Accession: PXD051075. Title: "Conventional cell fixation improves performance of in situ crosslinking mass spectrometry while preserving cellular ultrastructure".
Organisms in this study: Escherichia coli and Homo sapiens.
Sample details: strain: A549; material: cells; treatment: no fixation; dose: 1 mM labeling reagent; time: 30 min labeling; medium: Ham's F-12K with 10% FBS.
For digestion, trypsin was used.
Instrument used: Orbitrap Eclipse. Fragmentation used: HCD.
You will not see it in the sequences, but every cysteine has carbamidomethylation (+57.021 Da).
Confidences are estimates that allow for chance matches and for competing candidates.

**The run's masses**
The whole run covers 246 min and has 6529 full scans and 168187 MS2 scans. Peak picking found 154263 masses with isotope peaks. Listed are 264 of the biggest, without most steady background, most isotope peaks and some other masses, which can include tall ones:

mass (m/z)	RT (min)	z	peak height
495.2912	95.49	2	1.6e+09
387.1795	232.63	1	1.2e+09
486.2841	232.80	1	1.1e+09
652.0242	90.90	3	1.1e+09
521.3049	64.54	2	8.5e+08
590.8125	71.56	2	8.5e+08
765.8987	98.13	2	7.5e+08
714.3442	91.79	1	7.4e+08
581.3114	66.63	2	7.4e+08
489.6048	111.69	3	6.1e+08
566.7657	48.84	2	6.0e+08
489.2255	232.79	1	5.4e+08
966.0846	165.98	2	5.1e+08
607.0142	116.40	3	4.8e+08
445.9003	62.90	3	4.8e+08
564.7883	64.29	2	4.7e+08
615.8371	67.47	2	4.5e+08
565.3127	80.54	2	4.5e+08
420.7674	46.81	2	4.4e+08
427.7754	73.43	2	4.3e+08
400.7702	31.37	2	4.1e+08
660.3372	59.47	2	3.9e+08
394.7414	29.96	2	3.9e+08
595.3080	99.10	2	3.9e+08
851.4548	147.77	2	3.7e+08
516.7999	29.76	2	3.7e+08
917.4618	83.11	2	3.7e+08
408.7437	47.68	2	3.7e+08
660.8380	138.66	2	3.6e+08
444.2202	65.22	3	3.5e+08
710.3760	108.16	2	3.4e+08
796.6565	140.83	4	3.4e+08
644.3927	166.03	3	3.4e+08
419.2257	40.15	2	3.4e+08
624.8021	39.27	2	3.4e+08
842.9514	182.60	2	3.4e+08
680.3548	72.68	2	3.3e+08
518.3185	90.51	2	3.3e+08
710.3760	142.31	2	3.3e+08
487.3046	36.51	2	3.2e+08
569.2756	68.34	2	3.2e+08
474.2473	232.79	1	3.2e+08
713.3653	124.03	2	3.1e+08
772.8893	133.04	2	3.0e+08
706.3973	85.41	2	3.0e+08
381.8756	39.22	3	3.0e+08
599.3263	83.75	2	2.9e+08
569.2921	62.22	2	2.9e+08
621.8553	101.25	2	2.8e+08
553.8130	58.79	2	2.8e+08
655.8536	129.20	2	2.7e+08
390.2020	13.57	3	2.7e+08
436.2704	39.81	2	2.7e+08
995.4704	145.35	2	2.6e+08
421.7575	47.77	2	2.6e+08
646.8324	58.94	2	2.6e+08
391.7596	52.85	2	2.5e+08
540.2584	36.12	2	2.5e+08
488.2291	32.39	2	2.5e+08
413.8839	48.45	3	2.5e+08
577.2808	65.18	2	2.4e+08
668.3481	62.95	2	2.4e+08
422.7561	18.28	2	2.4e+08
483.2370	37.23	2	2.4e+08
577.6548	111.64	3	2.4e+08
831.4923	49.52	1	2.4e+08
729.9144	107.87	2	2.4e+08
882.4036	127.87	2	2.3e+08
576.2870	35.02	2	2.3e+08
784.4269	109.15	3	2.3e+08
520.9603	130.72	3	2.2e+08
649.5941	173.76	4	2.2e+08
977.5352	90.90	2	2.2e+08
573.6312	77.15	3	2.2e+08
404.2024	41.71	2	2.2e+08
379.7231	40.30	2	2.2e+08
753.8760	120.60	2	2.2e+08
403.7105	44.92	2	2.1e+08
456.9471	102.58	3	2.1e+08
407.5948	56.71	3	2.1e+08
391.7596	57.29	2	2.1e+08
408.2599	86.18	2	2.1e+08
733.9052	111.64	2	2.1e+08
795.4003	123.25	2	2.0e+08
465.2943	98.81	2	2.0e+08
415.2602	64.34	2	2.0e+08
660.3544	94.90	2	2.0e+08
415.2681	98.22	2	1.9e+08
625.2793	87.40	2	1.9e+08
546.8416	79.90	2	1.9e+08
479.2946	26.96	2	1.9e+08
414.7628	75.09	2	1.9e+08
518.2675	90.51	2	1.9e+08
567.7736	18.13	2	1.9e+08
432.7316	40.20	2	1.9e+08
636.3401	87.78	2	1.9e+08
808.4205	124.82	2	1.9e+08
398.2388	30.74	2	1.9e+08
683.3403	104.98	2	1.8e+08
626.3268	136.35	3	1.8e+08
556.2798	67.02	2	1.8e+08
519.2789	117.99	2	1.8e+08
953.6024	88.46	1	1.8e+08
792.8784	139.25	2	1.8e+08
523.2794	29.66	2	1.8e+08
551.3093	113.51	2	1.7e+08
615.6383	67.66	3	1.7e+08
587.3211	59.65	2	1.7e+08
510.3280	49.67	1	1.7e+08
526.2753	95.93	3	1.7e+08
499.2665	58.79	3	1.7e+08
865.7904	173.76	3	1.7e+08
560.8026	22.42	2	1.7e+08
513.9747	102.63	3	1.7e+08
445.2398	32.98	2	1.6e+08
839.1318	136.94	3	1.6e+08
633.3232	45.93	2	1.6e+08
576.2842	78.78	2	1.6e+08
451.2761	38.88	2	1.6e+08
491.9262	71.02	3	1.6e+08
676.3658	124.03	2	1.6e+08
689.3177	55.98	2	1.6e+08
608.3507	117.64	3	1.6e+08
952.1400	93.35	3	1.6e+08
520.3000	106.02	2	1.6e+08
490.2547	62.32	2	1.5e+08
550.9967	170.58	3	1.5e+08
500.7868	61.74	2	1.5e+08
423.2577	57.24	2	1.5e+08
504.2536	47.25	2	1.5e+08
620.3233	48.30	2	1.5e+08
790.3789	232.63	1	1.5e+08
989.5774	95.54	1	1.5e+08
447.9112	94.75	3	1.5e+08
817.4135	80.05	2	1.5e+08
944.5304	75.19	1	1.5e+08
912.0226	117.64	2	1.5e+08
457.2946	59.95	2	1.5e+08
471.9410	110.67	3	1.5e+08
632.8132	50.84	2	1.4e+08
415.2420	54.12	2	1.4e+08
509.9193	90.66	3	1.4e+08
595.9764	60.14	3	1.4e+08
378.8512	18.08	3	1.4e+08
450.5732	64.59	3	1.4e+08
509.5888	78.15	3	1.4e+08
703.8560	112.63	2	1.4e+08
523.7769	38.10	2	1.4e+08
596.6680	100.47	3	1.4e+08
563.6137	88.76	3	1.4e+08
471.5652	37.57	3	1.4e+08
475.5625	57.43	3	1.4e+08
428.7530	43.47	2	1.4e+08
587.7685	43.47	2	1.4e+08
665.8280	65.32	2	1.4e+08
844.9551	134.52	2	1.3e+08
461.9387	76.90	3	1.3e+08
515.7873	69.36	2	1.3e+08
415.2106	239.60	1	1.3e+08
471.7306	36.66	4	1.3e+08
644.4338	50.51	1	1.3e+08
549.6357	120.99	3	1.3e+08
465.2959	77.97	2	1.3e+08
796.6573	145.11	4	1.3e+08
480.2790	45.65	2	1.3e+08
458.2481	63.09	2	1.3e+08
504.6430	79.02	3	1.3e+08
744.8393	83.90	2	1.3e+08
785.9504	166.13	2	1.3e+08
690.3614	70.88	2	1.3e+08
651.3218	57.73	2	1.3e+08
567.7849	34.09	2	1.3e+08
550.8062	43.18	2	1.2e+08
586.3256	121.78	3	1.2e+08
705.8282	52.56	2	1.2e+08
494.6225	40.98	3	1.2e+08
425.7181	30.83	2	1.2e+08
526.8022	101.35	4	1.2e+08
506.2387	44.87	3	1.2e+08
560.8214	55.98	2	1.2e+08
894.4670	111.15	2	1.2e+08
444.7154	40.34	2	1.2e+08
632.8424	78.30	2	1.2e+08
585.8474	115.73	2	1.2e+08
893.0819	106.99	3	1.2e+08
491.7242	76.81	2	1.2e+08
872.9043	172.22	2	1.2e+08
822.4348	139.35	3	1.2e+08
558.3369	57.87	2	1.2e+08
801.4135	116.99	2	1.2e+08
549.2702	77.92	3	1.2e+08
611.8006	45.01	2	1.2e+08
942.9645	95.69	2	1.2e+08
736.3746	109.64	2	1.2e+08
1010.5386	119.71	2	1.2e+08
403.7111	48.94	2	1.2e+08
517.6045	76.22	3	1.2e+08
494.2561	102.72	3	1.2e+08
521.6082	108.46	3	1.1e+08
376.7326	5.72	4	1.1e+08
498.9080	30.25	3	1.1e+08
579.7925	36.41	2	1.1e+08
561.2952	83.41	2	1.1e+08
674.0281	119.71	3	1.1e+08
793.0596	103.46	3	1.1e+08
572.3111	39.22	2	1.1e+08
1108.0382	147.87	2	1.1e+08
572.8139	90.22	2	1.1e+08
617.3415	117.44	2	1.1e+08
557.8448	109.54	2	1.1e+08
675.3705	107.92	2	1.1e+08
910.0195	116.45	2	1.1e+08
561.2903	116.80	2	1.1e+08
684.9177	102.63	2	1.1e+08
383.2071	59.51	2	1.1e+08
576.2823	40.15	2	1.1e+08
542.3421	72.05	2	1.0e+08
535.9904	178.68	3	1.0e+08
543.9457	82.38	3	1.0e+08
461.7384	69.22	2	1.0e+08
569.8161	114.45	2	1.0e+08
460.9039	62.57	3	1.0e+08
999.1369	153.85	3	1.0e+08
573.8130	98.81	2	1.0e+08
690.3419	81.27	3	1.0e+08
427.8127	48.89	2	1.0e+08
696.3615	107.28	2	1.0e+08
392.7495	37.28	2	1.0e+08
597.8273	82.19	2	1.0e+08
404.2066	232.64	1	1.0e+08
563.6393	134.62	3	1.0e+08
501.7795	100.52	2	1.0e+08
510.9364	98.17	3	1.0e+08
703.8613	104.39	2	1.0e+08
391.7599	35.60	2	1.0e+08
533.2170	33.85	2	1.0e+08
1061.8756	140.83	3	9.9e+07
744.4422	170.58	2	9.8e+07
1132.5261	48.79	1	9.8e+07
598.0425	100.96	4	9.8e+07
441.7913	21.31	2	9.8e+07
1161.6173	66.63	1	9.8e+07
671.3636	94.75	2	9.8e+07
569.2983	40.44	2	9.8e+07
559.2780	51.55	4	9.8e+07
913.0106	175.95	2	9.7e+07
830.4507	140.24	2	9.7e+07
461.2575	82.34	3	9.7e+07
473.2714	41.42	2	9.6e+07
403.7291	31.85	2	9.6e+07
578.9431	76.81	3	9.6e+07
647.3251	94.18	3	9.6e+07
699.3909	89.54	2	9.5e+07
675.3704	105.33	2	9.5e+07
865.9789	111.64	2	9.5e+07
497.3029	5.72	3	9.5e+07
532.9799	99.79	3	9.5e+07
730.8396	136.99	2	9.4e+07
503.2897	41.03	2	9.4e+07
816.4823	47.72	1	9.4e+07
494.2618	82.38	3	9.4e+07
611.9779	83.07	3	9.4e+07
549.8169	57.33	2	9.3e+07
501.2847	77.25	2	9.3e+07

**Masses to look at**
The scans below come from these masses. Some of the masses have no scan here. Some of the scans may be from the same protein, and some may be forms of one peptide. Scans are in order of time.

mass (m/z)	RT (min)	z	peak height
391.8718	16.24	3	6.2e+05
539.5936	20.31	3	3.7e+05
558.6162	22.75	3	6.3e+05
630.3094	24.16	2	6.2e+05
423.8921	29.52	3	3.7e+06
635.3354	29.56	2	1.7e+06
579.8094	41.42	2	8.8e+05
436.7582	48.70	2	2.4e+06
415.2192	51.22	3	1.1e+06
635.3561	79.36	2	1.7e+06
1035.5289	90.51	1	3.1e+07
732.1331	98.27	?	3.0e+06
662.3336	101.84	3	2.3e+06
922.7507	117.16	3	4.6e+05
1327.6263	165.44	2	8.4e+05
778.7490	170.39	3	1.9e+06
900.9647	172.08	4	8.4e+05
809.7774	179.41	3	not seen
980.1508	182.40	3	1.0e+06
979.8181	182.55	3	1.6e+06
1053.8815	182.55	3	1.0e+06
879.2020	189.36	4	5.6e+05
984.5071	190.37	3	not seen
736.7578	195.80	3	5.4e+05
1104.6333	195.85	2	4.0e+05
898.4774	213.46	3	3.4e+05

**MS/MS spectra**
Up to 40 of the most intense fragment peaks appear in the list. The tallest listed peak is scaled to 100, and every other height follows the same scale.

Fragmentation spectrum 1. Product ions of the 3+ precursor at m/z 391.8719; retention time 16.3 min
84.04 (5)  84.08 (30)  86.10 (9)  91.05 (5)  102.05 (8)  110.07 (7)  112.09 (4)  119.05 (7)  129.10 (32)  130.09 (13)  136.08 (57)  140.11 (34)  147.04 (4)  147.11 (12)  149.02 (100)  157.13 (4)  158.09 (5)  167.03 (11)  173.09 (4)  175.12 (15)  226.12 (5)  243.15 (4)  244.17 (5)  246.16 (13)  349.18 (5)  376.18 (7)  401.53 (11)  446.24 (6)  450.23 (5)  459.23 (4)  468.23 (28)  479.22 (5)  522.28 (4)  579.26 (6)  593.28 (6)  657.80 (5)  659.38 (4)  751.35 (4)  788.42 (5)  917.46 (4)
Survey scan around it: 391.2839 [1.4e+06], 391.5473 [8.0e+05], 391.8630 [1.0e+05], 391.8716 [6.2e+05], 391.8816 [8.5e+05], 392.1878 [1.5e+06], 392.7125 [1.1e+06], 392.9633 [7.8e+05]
ID: GGDHRVELYK (60%)
Source protein: Lysophosphatidylserine lipase ABHD12 (ABHD12, Q8N2K0), if the peptide is right
Fragment ions:
147.11	y1 +K
751.35	b7
376.18	b7^2
129.10	y1-H2O
130.09	y1-NH3
522.28	int. HRVE
84.04	immonium E-H2O
84.08	immonium K-NH3
86.10	immonium L/I
102.05	immonium E
110.07	immonium H
112.09	immonium R-NH3
136.08	immonium Y

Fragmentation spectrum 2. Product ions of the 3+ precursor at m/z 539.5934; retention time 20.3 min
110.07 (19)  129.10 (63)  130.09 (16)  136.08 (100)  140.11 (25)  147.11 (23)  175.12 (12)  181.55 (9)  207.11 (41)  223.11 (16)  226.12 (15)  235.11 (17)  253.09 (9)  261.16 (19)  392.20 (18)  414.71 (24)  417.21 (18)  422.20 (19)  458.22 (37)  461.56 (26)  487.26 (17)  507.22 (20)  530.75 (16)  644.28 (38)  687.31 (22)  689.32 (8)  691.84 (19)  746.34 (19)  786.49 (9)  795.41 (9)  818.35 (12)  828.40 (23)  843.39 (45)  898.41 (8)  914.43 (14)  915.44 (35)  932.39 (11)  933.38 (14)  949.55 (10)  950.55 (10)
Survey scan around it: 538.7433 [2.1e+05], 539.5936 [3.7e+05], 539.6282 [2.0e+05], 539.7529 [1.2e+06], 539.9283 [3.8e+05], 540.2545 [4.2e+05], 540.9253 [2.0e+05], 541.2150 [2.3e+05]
ID: YAPDKQAPGSDSQPR (99%)
Source protein: Sphingomyelin phosphodiesterase 4 (SMPD4, Q9NXE4)
Fragment ions:
175.12	y1 +R
487.26	y4 +SQP
689.32	y6 +SD
746.34	y7 +G
843.39	y8 +P
422.20	y8^2
914.43	y9 +A
691.84	y13^2
461.56	y13^3
235.11	b2 +YA
207.11	a2
226.12	int. APG
136.08	immonium Y

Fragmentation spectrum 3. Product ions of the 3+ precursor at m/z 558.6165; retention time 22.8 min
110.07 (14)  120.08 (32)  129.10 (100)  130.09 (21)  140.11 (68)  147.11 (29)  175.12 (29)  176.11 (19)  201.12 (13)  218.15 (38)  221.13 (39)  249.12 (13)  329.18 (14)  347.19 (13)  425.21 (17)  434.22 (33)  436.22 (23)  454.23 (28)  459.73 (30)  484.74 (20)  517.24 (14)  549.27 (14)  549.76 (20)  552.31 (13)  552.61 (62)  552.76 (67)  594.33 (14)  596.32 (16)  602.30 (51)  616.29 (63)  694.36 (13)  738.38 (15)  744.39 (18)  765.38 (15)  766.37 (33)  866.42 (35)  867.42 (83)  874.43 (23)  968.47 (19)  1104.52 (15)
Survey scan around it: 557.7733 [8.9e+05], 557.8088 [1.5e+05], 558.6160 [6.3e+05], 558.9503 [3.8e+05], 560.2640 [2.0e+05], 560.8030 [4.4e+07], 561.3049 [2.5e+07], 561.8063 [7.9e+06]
ID: QGTK(+56.03)VADSSKGPDEAK (90%)
Source protein: Heterogeneous nuclear ribonucleoprotein Q (SYNCRIP, O60506)
Fragment ions:
147.11	y1 +K
218.15	y2 +A
347.19	y3 +E
616.29	y6 +GPD
744.39	y7 +K
459.73	y9^2 +SS
517.24	y10^2 +D
1104.52	y11 +A
552.76	y11^2
602.30	y12^2 +V
694.36	y13^2 +K(+56.03)
129.10	y1-H2O
130.09	y1-NH3
201.12	y2-NH3
329.18	y3-H2O
454.23	b4-NH3
552.31	b5-H2O
738.38	b7-H2O
552.61	p-H2O^3

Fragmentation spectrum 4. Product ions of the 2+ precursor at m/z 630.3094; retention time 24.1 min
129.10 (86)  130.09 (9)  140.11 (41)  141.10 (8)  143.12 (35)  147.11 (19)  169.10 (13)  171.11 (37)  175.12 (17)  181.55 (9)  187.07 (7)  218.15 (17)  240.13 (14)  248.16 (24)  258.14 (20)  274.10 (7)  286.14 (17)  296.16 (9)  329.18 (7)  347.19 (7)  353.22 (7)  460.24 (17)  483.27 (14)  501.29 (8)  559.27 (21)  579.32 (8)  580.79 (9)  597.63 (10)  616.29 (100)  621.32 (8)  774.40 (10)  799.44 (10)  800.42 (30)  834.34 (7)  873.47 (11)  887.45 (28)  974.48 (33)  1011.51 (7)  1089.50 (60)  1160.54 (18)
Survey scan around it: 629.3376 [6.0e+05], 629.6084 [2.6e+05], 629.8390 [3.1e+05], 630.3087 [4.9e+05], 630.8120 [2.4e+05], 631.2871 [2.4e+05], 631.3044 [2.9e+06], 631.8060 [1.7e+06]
Relative to scan 3, the neutral mass is about 414.22 Da lighter. The peaks in common include scan 3's y1, y2, y3 and y6.
ID: VADSSK(+56.03)GPDEAK (90%)
Source protein: Heterogeneous nuclear ribonucleoprotein Q (SYNCRIP, O60506)
Fragment ions:
147.11	y1 +K
218.15	y2 +A
347.19	y3 +E
559.27	y5 +PD
616.29	y6 +G
800.42	y7 +K(+56.03)
887.45	y8 +S
974.48	y9 +S
1089.50	y10 +D
1160.54	y11 +A
171.11	b2 +VA
286.14	b3 +D
129.10	y1-H2O
130.09	y1-NH3
329.18	y3-H2O
143.12	a2
258.14	a3
187.07	int. AD
274.10	int. ADS

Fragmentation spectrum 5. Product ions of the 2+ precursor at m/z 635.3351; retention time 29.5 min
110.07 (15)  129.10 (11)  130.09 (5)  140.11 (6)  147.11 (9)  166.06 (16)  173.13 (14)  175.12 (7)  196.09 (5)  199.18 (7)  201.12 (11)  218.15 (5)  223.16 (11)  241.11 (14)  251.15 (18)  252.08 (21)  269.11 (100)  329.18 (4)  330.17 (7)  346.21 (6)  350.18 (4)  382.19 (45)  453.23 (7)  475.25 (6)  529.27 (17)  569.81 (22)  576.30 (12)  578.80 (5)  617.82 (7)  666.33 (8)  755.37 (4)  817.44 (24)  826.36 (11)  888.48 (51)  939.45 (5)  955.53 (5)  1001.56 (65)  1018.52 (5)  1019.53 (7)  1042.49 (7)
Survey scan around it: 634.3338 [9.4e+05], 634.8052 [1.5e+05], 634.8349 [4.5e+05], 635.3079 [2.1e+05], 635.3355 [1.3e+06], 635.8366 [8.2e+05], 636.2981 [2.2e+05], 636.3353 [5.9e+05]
ID: MHLAGK(+56.03)TEQAK (85%)
Source protein: 28 kDa heat- and acid-stable phosphoprotein (PDAP1, Q13442)
Fragment ions:
147.11	y1 +K
218.15	y2 +A
346.21	y3 +Q
475.25	y4 +E
576.30	y5 +T
817.44	y7 +GK(+56.03)
888.48	y8 +A
1001.56	y9 +L
569.81	y10^2 +H
269.11	b2 +MH
382.19	b3 +L
453.23	b4 +A
129.10	y1-H2O
130.09	y1-NH3
201.12	y2-NH3
329.18	y3-NH3
241.11	a2
223.16	int. HL-CO
251.15	int. HL
110.07	immonium H

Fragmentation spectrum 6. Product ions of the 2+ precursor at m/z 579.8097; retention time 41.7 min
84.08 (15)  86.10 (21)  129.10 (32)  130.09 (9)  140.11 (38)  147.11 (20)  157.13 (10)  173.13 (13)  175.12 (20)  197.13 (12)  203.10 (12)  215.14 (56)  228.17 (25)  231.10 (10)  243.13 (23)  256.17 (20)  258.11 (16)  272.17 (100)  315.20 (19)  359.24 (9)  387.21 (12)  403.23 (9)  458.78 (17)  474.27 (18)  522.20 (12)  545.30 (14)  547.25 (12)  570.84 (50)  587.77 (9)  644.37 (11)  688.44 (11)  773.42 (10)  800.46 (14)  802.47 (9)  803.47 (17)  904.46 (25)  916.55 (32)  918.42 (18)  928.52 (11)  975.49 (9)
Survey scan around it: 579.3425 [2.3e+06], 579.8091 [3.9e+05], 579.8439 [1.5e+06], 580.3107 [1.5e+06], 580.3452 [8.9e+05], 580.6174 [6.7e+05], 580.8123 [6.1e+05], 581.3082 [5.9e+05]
ID: TEQAK(+56.03)ADLAR (75%)
Source protein: 28 kDa heat- and acid-stable phosphoprotein (PDAP1, Q13442), if the peptide is right
Fragment ions:
175.12	y1 +R
359.24	y3 +LA
474.27	y4 +D
545.30	y5 +A
800.46	y7 +AK(+56.03)
928.52	y8 +Q
231.10	b2 +TE
203.10	a2
86.10	immonium L/I

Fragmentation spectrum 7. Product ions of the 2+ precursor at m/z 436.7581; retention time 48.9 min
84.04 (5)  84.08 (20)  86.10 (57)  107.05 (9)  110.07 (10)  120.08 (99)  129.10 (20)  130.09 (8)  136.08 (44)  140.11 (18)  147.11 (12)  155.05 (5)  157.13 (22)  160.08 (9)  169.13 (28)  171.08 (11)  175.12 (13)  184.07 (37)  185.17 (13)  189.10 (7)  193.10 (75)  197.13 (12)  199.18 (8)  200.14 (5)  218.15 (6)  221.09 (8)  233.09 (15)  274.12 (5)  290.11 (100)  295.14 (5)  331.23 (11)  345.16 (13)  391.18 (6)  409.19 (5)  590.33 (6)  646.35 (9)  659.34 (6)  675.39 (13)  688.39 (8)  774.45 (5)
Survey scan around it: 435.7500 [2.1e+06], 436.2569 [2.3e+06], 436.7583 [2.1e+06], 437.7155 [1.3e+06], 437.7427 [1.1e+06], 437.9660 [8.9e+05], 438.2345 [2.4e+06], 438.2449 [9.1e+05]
ID: AIELDK(+56.03)K (60%)
Source protein: Serine/threonine-protein phosphatase 5 (PPP5C, P53041), if the peptide is right
Fragment ions:
147.11	y1 +K
331.23	y2 +K(+56.03)
688.39	y5 +ELD
129.10	y1-H2O
130.09	y1-NH3
157.13	a2
84.04	immonium E-H2O
84.08	immonium K-NH3
86.10	immonium L/I

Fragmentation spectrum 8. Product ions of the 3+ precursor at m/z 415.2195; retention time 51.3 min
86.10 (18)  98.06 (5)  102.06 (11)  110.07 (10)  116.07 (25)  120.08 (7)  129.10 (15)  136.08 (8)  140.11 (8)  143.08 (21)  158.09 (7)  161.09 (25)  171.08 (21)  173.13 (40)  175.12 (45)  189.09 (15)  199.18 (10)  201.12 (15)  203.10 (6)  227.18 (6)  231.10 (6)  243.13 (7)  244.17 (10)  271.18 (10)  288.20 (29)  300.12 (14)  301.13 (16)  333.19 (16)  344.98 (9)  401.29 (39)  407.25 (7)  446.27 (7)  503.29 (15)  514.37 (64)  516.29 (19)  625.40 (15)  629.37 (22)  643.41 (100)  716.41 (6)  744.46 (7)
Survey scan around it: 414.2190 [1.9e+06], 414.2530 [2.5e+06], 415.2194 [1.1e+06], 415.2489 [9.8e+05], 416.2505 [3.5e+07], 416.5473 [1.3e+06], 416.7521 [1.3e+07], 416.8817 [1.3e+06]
ID: YHLTEPGLASR (99%)
Source protein: Sphingomyelin phosphodiesterase 4 (SMPD4, Q9NXE4)
Fragment ions:
175.12	y1 +R
333.19	y3 +AS
446.27	y4 +L
503.29	y5 +G
301.13	b2 +YH
158.09	y1-NH3
86.10	immonium L/I
102.06	immonium E
110.07	immonium H
136.08	immonium Y

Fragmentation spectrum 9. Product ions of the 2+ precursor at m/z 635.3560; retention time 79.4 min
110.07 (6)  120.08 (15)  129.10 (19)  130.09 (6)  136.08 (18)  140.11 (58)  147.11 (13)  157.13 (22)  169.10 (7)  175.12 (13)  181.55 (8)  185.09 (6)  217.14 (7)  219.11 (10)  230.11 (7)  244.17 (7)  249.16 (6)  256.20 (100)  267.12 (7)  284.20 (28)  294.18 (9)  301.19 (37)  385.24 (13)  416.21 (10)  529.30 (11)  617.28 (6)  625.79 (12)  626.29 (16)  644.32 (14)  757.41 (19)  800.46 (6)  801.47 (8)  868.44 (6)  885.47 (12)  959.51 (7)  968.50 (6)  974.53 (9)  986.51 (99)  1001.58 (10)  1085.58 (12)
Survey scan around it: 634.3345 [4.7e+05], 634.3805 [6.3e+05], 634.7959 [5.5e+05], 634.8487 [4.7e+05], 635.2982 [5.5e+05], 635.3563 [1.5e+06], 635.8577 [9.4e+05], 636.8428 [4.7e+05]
ID: K(+56.03)VTQLDLDGPK (90%)
Source protein: 28 kDa heat- and acid-stable phosphoprotein (PDAP1, Q13442)
Fragment ions:
147.11	y1 +K
244.17	y2 +P
301.19	y3 +G
416.21	y4 +D
529.30	y5 +L
644.32	y6 +D
757.41	y7 +L
885.47	y8 +Q
986.51	y9 +T
1085.58	y10 +V
284.20	b2 +K(+56.03)V
385.24	b3 +T
129.10	y1-H2O
130.09	y1-NH3
868.44	y8-NH3
968.50	y9-H2O
157.13	a1
256.20	a2
230.11	int. TQ

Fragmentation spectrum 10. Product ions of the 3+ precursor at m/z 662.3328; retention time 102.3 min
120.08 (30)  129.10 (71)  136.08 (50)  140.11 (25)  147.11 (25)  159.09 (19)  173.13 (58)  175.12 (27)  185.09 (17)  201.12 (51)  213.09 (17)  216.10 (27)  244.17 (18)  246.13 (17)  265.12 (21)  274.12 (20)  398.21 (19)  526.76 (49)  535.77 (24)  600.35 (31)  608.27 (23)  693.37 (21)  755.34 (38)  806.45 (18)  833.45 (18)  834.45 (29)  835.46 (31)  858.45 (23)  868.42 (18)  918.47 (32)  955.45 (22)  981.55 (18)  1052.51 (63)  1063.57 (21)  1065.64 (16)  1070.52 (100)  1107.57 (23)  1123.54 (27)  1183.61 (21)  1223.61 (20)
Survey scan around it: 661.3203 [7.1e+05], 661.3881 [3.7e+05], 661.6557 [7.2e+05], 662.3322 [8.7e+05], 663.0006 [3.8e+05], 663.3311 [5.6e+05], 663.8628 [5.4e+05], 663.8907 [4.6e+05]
ID: ASIQECILPDSPLYHNK (90%)
Source protein: Sphingomyelin phosphodiesterase 4 (SMPD4, Q9NXE4)
Fragment ions:
147.11	y1 +K
398.21	y3 +HN
858.45	y7
1070.52	y9 +PD
535.77	y9^2
1183.61	y10 +L
129.10	y1-H2O
955.45	y8-H2O
1052.51	y9-H2O
526.76	y9-H2O^2
244.17	a3
136.08	immonium Y

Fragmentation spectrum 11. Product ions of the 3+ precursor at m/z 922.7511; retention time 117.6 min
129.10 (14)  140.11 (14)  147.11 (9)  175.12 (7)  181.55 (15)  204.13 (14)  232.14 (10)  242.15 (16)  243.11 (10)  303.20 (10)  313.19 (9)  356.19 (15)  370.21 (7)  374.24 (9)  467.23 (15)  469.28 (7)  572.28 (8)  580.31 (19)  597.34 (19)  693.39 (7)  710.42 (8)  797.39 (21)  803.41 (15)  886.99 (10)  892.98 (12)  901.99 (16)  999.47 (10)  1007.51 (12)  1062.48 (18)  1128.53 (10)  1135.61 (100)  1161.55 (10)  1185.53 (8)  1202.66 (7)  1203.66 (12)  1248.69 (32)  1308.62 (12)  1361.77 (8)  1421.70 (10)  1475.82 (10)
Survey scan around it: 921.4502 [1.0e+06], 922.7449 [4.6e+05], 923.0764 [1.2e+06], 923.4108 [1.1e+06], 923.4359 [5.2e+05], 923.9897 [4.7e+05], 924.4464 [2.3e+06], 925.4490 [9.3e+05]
ID: NRQPPDSGPMCDLLWSDPQPQN(+0.98)GR (85%)
Source protein: Serine/threonine-protein phosphatase 5 (PPP5C, P53041)
Fragment ions:
175.12	y1 +R
232.14	y2 +G
572.28	y5 +PQN(+0.98)
797.39	y7 +PQ
1185.53	y10 +WSD
1062.48	b10-H2O

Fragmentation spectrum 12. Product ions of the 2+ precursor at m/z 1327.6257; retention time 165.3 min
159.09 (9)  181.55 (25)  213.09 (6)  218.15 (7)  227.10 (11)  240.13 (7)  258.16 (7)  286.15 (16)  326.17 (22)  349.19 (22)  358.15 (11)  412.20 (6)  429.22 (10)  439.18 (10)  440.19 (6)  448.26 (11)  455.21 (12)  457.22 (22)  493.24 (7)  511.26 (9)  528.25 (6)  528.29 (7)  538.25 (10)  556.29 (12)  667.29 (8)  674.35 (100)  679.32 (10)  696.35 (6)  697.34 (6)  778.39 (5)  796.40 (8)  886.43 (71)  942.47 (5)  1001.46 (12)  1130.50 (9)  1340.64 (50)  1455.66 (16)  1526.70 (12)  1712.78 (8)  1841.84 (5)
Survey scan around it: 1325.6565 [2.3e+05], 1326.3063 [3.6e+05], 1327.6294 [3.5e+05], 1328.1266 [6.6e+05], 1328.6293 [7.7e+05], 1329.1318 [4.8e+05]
ID: VWGNVGTVEWADPIEDPDPEVMAK (99%)
Source protein: Heterogeneous nuclear ribonucleoprotein Q (SYNCRIP, O60506)
Fragment ions:
218.15	y2 +AK
349.19	y3 +M
448.26	y4 +V
674.35	y6 +PE
886.43	y8 +PD
1001.46	y9 +D
1130.50	y10 +E
1340.64	y12 +PI
1455.66	y13 +D
1526.70	y14 +A
1712.78	y15 +W
1841.84	y16 +E
286.15	b2 +VW
457.22	b4 +GN
556.29	b5 +V
942.47	b9
440.19	b4-NH3
696.35	b7-H2O
697.34	b7-NH3
796.40	b8-NH3
258.16	a2
429.22	a4
528.29	a5
213.09	int. DP
227.10	int. PE
326.17	int. DPI
358.15	int. WGN
439.18	int. PDPE
455.21	int. DPIE
528.25	int. PEVMA
538.25	int. PDPEV
667.29	int. PIEDPD
159.09	immonium W

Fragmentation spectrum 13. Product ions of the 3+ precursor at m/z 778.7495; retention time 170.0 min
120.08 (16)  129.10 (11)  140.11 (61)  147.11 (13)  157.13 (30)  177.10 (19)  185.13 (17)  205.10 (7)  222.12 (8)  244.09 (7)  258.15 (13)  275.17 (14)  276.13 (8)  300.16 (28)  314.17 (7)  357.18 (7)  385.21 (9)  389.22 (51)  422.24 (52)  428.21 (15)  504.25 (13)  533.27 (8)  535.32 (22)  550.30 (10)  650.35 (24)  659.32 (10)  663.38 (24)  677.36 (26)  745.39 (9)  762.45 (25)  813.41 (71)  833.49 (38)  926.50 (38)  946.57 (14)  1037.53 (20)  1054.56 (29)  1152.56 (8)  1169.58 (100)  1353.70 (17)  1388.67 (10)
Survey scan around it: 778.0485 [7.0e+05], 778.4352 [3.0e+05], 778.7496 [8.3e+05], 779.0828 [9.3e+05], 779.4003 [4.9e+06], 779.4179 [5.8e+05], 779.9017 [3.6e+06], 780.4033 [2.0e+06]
ID: AIEALKEFNEDGALAVLQQFK (90%) or AIEALKEFNEDGALAVLQFQK (10%)
These differ by one swap of neighbours.
Source protein: Heterogeneous nuclear ribonucleoprotein Q (SYNCRIP, O60506)
Fragment ions (top candidate):
147.11	y1 +K
422.24	y3 +QF
550.30	y4 +Q
663.38	y5 +L
762.45	y6 +V
833.49	y7 +A
946.57	y8 +L
185.13	b2 +AI
314.17	b3 +E
385.21	b4 +A
659.32	b12^2
1388.67	b13 +A
129.10	y1-H2O
533.27	y4-NH3
157.13	a2
244.09	int. DGA
357.18	int. DGAL
120.08	immonium F

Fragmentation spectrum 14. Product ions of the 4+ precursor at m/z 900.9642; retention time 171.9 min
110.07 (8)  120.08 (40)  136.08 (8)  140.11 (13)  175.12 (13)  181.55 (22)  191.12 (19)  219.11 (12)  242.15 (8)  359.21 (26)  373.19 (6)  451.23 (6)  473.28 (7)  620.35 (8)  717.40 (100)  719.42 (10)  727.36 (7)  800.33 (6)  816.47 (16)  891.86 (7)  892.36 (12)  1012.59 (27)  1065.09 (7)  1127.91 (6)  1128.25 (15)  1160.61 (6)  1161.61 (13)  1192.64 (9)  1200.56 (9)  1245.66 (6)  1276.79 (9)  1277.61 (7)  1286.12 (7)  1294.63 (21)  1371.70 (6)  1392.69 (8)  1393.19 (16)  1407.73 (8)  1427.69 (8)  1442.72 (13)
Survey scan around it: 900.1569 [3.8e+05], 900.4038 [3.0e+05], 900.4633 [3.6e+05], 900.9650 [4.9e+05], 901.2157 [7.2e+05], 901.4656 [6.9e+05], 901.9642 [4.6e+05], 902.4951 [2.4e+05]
ID: FANDENVK(+56.03)HISCPLLILHAEDDPVVPFQLGR isolated at M+1 (40%)
Source protein: Lysophosphatidylserine lipase ABHD12 (ABHD12, Q8N2K0), if the peptide is right
Fragment ions:
175.12	y1 +R
473.28	y4 +QLG
620.35	y5 +F
717.40	y6 +P
359.21	y6^2
816.47	y7 +V
1012.59	y9 +PV
1371.70	y12 +EDD
1442.72	y13 +A
1065.09	y19^2
1127.91	y29^3
219.11	b2 +FA
1294.63	b22^2
1392.69	b24^2 +PV
1286.12	b22-NH3^2
191.12	a2
242.15	int. QL
373.19	int. PFQ
451.23	int. LHAE
110.07	immonium H
120.08	immonium F
1128.25	y29^3 isotope
1393.19	b24^2 isotope

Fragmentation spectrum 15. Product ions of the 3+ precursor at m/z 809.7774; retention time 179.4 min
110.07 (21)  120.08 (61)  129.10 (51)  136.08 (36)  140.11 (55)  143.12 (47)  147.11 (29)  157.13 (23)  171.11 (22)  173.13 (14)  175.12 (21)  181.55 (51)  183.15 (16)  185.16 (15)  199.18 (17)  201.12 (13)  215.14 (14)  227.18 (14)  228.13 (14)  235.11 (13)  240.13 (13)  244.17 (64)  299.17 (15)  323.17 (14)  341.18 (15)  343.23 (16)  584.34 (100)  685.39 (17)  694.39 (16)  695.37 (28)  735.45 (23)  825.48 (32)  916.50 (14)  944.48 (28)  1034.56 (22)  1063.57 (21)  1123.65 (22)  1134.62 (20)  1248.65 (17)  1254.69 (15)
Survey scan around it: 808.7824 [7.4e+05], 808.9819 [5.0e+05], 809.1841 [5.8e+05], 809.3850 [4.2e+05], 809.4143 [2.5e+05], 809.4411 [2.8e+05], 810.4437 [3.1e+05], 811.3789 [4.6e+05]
ID: GLKDGTILCTLMNK(+56.03)LQPGSVPK isolated at M+1 (40%)
Source protein: Calponin-2 (CNN2, Q99439), if the peptide is right
Fragment ions:
147.11	y1 +K
244.17	y2 +P
343.23	y3 +V
584.34	y6 +PGS
825.48	y8 +LQ
1123.65	y10 +NK(+56.03)
1254.69	y11 +M
171.11	b2 +GL
685.39	b7
129.10	y1-H2O
694.39	y7-H2O
695.37	y7-NH3
143.12	a2
341.18	int. PGSV

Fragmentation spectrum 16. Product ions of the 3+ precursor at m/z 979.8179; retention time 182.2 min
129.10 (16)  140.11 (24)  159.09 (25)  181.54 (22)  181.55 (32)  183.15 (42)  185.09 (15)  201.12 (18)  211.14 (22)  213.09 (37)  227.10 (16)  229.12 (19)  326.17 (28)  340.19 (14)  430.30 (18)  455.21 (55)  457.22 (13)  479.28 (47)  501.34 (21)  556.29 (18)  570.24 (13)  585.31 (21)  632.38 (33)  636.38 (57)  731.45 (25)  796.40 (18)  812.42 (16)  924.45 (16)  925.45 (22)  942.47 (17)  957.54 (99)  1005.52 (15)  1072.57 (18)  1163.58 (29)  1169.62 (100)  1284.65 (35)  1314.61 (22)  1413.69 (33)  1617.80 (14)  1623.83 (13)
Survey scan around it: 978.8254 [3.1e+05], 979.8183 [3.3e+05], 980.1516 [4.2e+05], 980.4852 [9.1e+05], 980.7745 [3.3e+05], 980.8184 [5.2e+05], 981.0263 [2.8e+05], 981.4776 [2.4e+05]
Compared with scan 12, the neutral mass is about 283.20 Da heavier. The peaks in common include scan 12's b4, b5 and b9. Shifted by that mass: scan 12's y2 to 501.34 (y4 here), y3 to 632.38 (y5 here), y4 to 731.45 (y6 here), y6 to 957.54 (y8 here), y8 to 1169.62 (y10 here).
ID: VWGNVGTVEWADPIEDPDPEVMAK(+56.03)VK (90%)
Source protein: Heterogeneous nuclear ribonucleoprotein Q (SYNCRIP, O60506)
Fragment ions:
430.30	y3 +K(+56.03)VK
501.34	y4 +A
632.38	y5 +M
731.45	y6 +V
957.54	y8 +PE
479.28	y8^2
1072.57	y9 +D
1169.62	y10 +P
585.31	y10^2
1284.65	y11 +D
1413.69	y12 +E
1623.83	y14 +PI
812.42	y14^2
457.22	b4
556.29	b5 +V
942.47	b9
1314.61	b12 +WAD
129.10	y1-H2O
796.40	b8-NH3
924.45	b9-H2O
925.45	b9-NH3
183.15	int. PI-CO
185.09	int. DP-CO
201.12	int. TV
211.14	int. PI
213.09	int. DP
227.10	int. PE
229.12	int. VE
326.17	int. DPI
340.19	int. PIE
455.21	int. DPIE
159.09	immonium W

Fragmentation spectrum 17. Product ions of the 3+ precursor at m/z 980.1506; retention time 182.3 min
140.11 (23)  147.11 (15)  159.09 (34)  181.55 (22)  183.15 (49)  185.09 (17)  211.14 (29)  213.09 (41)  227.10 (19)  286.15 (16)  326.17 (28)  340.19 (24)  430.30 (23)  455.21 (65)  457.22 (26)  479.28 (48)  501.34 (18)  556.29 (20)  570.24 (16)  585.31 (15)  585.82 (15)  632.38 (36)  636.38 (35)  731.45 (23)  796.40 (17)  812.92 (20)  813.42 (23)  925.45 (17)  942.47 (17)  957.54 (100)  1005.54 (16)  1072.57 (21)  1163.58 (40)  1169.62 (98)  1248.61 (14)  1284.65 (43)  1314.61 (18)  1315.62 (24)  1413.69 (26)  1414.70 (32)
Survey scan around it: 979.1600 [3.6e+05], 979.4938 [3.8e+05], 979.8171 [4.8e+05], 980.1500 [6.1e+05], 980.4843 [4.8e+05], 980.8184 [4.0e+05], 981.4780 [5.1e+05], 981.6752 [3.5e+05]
ID: VWGNVGTVEWADPIEDPDPEVMAK(+56.03)VK isolated at M+1 (90%)
Source protein: Heterogeneous nuclear ribonucleoprotein Q (SYNCRIP, O60506)
Fragment ions:
147.11	y1 +K
430.30	y3 +K(+56.03)V
501.34	y4 +A
632.38	y5 +M
731.45	y6 +V
957.54	y8 +PE
479.28	y8^2
1072.57	y9 +D
1169.62	y10 +P
585.31	y10^2
1284.65	y11 +D
1413.69	y12 +E
286.15	b2 +VW
457.22	b4 +GN
556.29	b5 +V
813.42	b8 +GTV
942.47	b9 +E
1314.61	b12 +WAD
796.40	b8-NH3
183.15	int. PI-CO
185.09	int. DP-CO
211.14	int. PI
213.09	int. DP
227.10	int. PE
326.17	int. DPI
340.19	int. PIE
455.21	int. DPIE
159.09	immonium W
585.82	y10^2 isotope
1315.62	b12 isotope
1414.70	y12 isotope

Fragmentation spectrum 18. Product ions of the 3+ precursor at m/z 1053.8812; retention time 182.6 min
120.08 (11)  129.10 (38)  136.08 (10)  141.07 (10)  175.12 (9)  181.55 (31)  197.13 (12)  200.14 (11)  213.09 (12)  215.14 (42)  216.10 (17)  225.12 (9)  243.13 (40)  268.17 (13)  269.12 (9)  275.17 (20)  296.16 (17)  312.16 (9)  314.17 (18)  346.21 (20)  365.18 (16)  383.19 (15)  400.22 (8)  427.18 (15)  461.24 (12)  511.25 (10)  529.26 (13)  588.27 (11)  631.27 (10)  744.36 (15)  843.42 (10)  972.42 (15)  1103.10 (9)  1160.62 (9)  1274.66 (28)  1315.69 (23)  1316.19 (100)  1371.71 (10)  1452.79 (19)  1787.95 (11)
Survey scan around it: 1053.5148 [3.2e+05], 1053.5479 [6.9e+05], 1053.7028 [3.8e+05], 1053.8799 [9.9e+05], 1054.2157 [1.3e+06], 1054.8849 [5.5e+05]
ID: unassigned

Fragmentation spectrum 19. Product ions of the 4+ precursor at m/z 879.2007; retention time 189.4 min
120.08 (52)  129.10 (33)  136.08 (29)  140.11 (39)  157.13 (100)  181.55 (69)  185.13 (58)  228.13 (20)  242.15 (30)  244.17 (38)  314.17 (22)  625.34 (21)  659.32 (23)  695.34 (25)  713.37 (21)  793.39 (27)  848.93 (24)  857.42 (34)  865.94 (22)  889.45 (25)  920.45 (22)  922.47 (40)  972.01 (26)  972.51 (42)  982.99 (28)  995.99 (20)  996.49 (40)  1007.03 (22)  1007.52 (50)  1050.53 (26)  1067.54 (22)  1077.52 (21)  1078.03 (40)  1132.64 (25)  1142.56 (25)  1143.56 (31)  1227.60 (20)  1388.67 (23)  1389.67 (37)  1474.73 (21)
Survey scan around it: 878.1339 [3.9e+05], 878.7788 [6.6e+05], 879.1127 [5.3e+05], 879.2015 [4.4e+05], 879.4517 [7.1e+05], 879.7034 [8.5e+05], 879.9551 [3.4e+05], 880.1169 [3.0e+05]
ID: AIEALKEFNEDGALAVLQQFK(+56.03)DSDLSHVQNK (30%)
Source protein: Heterogeneous nuclear ribonucleoprotein Q (SYNCRIP, O60506), if the peptide is right
Fragment ions:
625.34	y5
1142.56	y10
1007.03	y17^2
920.45	y24^3
1067.54	y28^3
185.13	b2 +AI
314.17	b3 +E
659.32	b12^2
1388.67	b13 +A
129.10	y1-H2O
695.34	y6-NH3
922.47	y8-H2O
157.13	a2
242.15	int. GAL
120.08	immonium F
1007.52	y17^2 isotope
1143.56	y10 isotope
1389.67	b13 isotope

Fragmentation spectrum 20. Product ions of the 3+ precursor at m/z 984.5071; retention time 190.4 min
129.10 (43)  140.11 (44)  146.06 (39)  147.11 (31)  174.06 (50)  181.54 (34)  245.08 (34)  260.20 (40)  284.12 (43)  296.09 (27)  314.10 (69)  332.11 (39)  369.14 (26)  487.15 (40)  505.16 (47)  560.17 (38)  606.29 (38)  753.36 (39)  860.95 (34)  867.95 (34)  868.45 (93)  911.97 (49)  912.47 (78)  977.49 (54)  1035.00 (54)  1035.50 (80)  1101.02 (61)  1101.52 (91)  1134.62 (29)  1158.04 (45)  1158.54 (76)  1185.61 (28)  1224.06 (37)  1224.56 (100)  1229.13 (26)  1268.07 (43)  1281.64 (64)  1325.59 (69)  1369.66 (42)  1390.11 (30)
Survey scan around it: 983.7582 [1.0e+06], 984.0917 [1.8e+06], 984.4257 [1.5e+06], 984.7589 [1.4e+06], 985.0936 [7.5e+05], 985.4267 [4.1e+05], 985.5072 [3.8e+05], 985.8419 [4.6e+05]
ID: LPADVSPINCSLCLKPDLLDFTFEGK isolated at M+2 (55%)
Source protein: Puromycin-sensitive aminopeptidase-like protein (NPEPPSL1, A6NEC2), if the peptide is right
Fragment ions:
147.11	y1 +K
1281.64	y11
129.10	y1-H2O

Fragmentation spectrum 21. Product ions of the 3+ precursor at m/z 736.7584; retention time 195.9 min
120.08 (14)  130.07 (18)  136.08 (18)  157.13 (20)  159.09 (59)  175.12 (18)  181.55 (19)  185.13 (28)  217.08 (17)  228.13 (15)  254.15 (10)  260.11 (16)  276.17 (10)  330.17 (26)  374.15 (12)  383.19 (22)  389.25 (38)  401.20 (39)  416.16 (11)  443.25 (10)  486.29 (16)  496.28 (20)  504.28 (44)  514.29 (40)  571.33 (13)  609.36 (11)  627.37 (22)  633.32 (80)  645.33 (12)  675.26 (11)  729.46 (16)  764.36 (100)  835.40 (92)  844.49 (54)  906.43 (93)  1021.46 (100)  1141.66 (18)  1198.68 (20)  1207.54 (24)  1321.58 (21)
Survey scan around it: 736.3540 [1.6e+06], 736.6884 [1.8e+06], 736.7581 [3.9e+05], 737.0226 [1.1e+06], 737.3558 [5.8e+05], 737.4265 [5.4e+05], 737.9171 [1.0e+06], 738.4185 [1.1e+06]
ID: VQITAIGDVLGPSIN(+0.98)GLASLIR (90%)
Source protein: CD109 antigen (CD109, Q6YHK3)
Fragment ions:
175.12	y1 +R
729.46	y7
844.49	y8 +N(+0.98)
1141.66	y11 +PSI
571.33	y11^2
1198.68	y12 +G
228.13	b2 +VQ
514.29	y10-NH3^2
496.28	b5-NH3
609.36	b6-NH3

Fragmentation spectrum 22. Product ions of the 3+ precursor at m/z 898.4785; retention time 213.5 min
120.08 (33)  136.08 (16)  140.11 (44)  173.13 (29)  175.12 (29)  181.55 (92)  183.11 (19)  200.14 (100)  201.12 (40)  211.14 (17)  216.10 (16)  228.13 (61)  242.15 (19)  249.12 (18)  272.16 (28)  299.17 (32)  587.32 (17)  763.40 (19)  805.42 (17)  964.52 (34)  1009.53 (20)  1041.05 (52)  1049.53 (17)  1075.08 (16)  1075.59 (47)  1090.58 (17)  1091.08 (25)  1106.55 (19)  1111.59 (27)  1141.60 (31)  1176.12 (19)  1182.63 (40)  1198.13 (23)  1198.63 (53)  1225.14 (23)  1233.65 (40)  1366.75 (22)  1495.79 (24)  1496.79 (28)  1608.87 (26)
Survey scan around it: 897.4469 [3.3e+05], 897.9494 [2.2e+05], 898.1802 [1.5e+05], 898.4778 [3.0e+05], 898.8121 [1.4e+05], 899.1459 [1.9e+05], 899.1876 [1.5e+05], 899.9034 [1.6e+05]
ID: NLANTVTEEILEK(+56.03)AFSQFGKLER (90%)
Source protein: Heterogeneous nuclear ribonucleoprotein Q (SYNCRIP, O60506)
Fragment ions:
175.12	y1 +R
964.52	y8
1111.59	y9 +F
1182.63	y10 +A
1366.75	y11 +K(+56.03)
1495.79	y12 +E
1608.87	y13 +L
1041.05	y17^2
1090.58	y18^2 +V
1198.13	y20^2 +NT
1233.65	y21^2 +A
228.13	b2 +NL
299.17	b3 +A
1198.63	b11
1225.14	y21-NH3^2
200.14	a2
173.13	int. TV-CO
183.11	int. TV-H2O
201.12	int. TV
216.10	int. NT
120.08	immonium F
1091.08	y18^2 isotope
1496.79	y12 isotope

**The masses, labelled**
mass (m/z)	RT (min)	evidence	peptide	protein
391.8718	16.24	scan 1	GGDHRVELYK (uncertain)	ABHD12, if the peptide is right
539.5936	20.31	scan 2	YAPDKQAPGSDSQPR	SMPD4
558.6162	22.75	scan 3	QGTK(+56.03)VADSSKGPDEAK	SYNCRIP
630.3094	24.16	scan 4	VADSSK(+56.03)GPDEAK	SYNCRIP
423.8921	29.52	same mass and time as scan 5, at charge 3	MHLAGK(+56.03)TEQAK	PDAP1
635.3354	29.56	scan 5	MHLAGK(+56.03)TEQAK	PDAP1
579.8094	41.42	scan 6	TEQAK(+56.03)ADLAR (uncertain)	PDAP1, if the peptide is right
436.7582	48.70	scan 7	AIELDK(+56.03)K (uncertain)	PPP5C, if the peptide is right
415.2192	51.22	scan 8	YHLTEPGLASR	SMPD4
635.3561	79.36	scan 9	K(+56.03)VTQLDLDGPK	PDAP1
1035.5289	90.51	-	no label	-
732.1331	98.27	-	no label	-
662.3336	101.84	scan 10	ASIQECILPDSPLYHNK	SMPD4
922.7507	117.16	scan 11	NRQPPDSGPMCDLLWSDPQPQN(+0.98)GR	PPP5C
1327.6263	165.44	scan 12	VWGNVGTVEWADPIEDPDPEVMAK	SYNCRIP
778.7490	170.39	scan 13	AIEALKEFNEDGALAVLQQFK	SYNCRIP
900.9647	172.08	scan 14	FANDENVK(+56.03)HISCPLLILHAEDDPVVPFQLGR isolated at M+1 (only a guess)	ABHD12, if the peptide is right
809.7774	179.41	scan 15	GLKDGTILCTLMNK(+56.03)LQPGSVPK isolated at M+1 (only a guess)	CNN2, if the peptide is right
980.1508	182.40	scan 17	VWGNVGTVEWADPIEDPDPEVMAK(+56.03)VK isolated at M+1	SYNCRIP
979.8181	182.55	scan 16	VWGNVGTVEWADPIEDPDPEVMAK(+56.03)VK	SYNCRIP
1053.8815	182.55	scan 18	no label	-
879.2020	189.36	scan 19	AIEALKEFNEDGALAVLQQFK(+56.03)DSDLSHVQNK (only a guess)	SYNCRIP, if the peptide is right
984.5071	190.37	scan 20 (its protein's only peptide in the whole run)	LPADVSPINCSLCLKPDLLDFTFEGK isolated at M+2 (uncertain)	NPEPPSL1, if the peptide is right (rests on one peptide)
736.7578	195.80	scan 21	VQITAIGDVLGPSIN(+0.98)GLASLIR	CD109
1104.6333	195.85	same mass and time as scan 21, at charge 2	VQITAIGDVLGPSIN(+0.98)GLASLIR	CD109
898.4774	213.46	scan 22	NLANTVTEEILEK(+56.03)AFSQFGKLER	SYNCRIP

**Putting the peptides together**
- Scans 2, 8 and 10: 3 peptides of Sphingomyelin phosphodiesterase 4 (SMPD4, Q9NXE4). These scans cover residues 159-175, 449-463 and 778-788 of its 866 residues.
- Scans 3, 4, 12, 13, 16, 17 and 22: 6 peptides of Heterogeneous nuclear ribonucleoprotein Q (SYNCRIP, O60506). These scans cover residues 61-81, 108-123, 313-338 and 344-366 of its 623 residues. Scan 19 may belong here too.
- Scans 5 and 9: 2 peptides of 28 kDa heat- and acid-stable phosphoprotein (PDAP1, Q13442). These scans cover residues 95-105 and 127-137 of its 181 residues. Scan 6 may belong here too.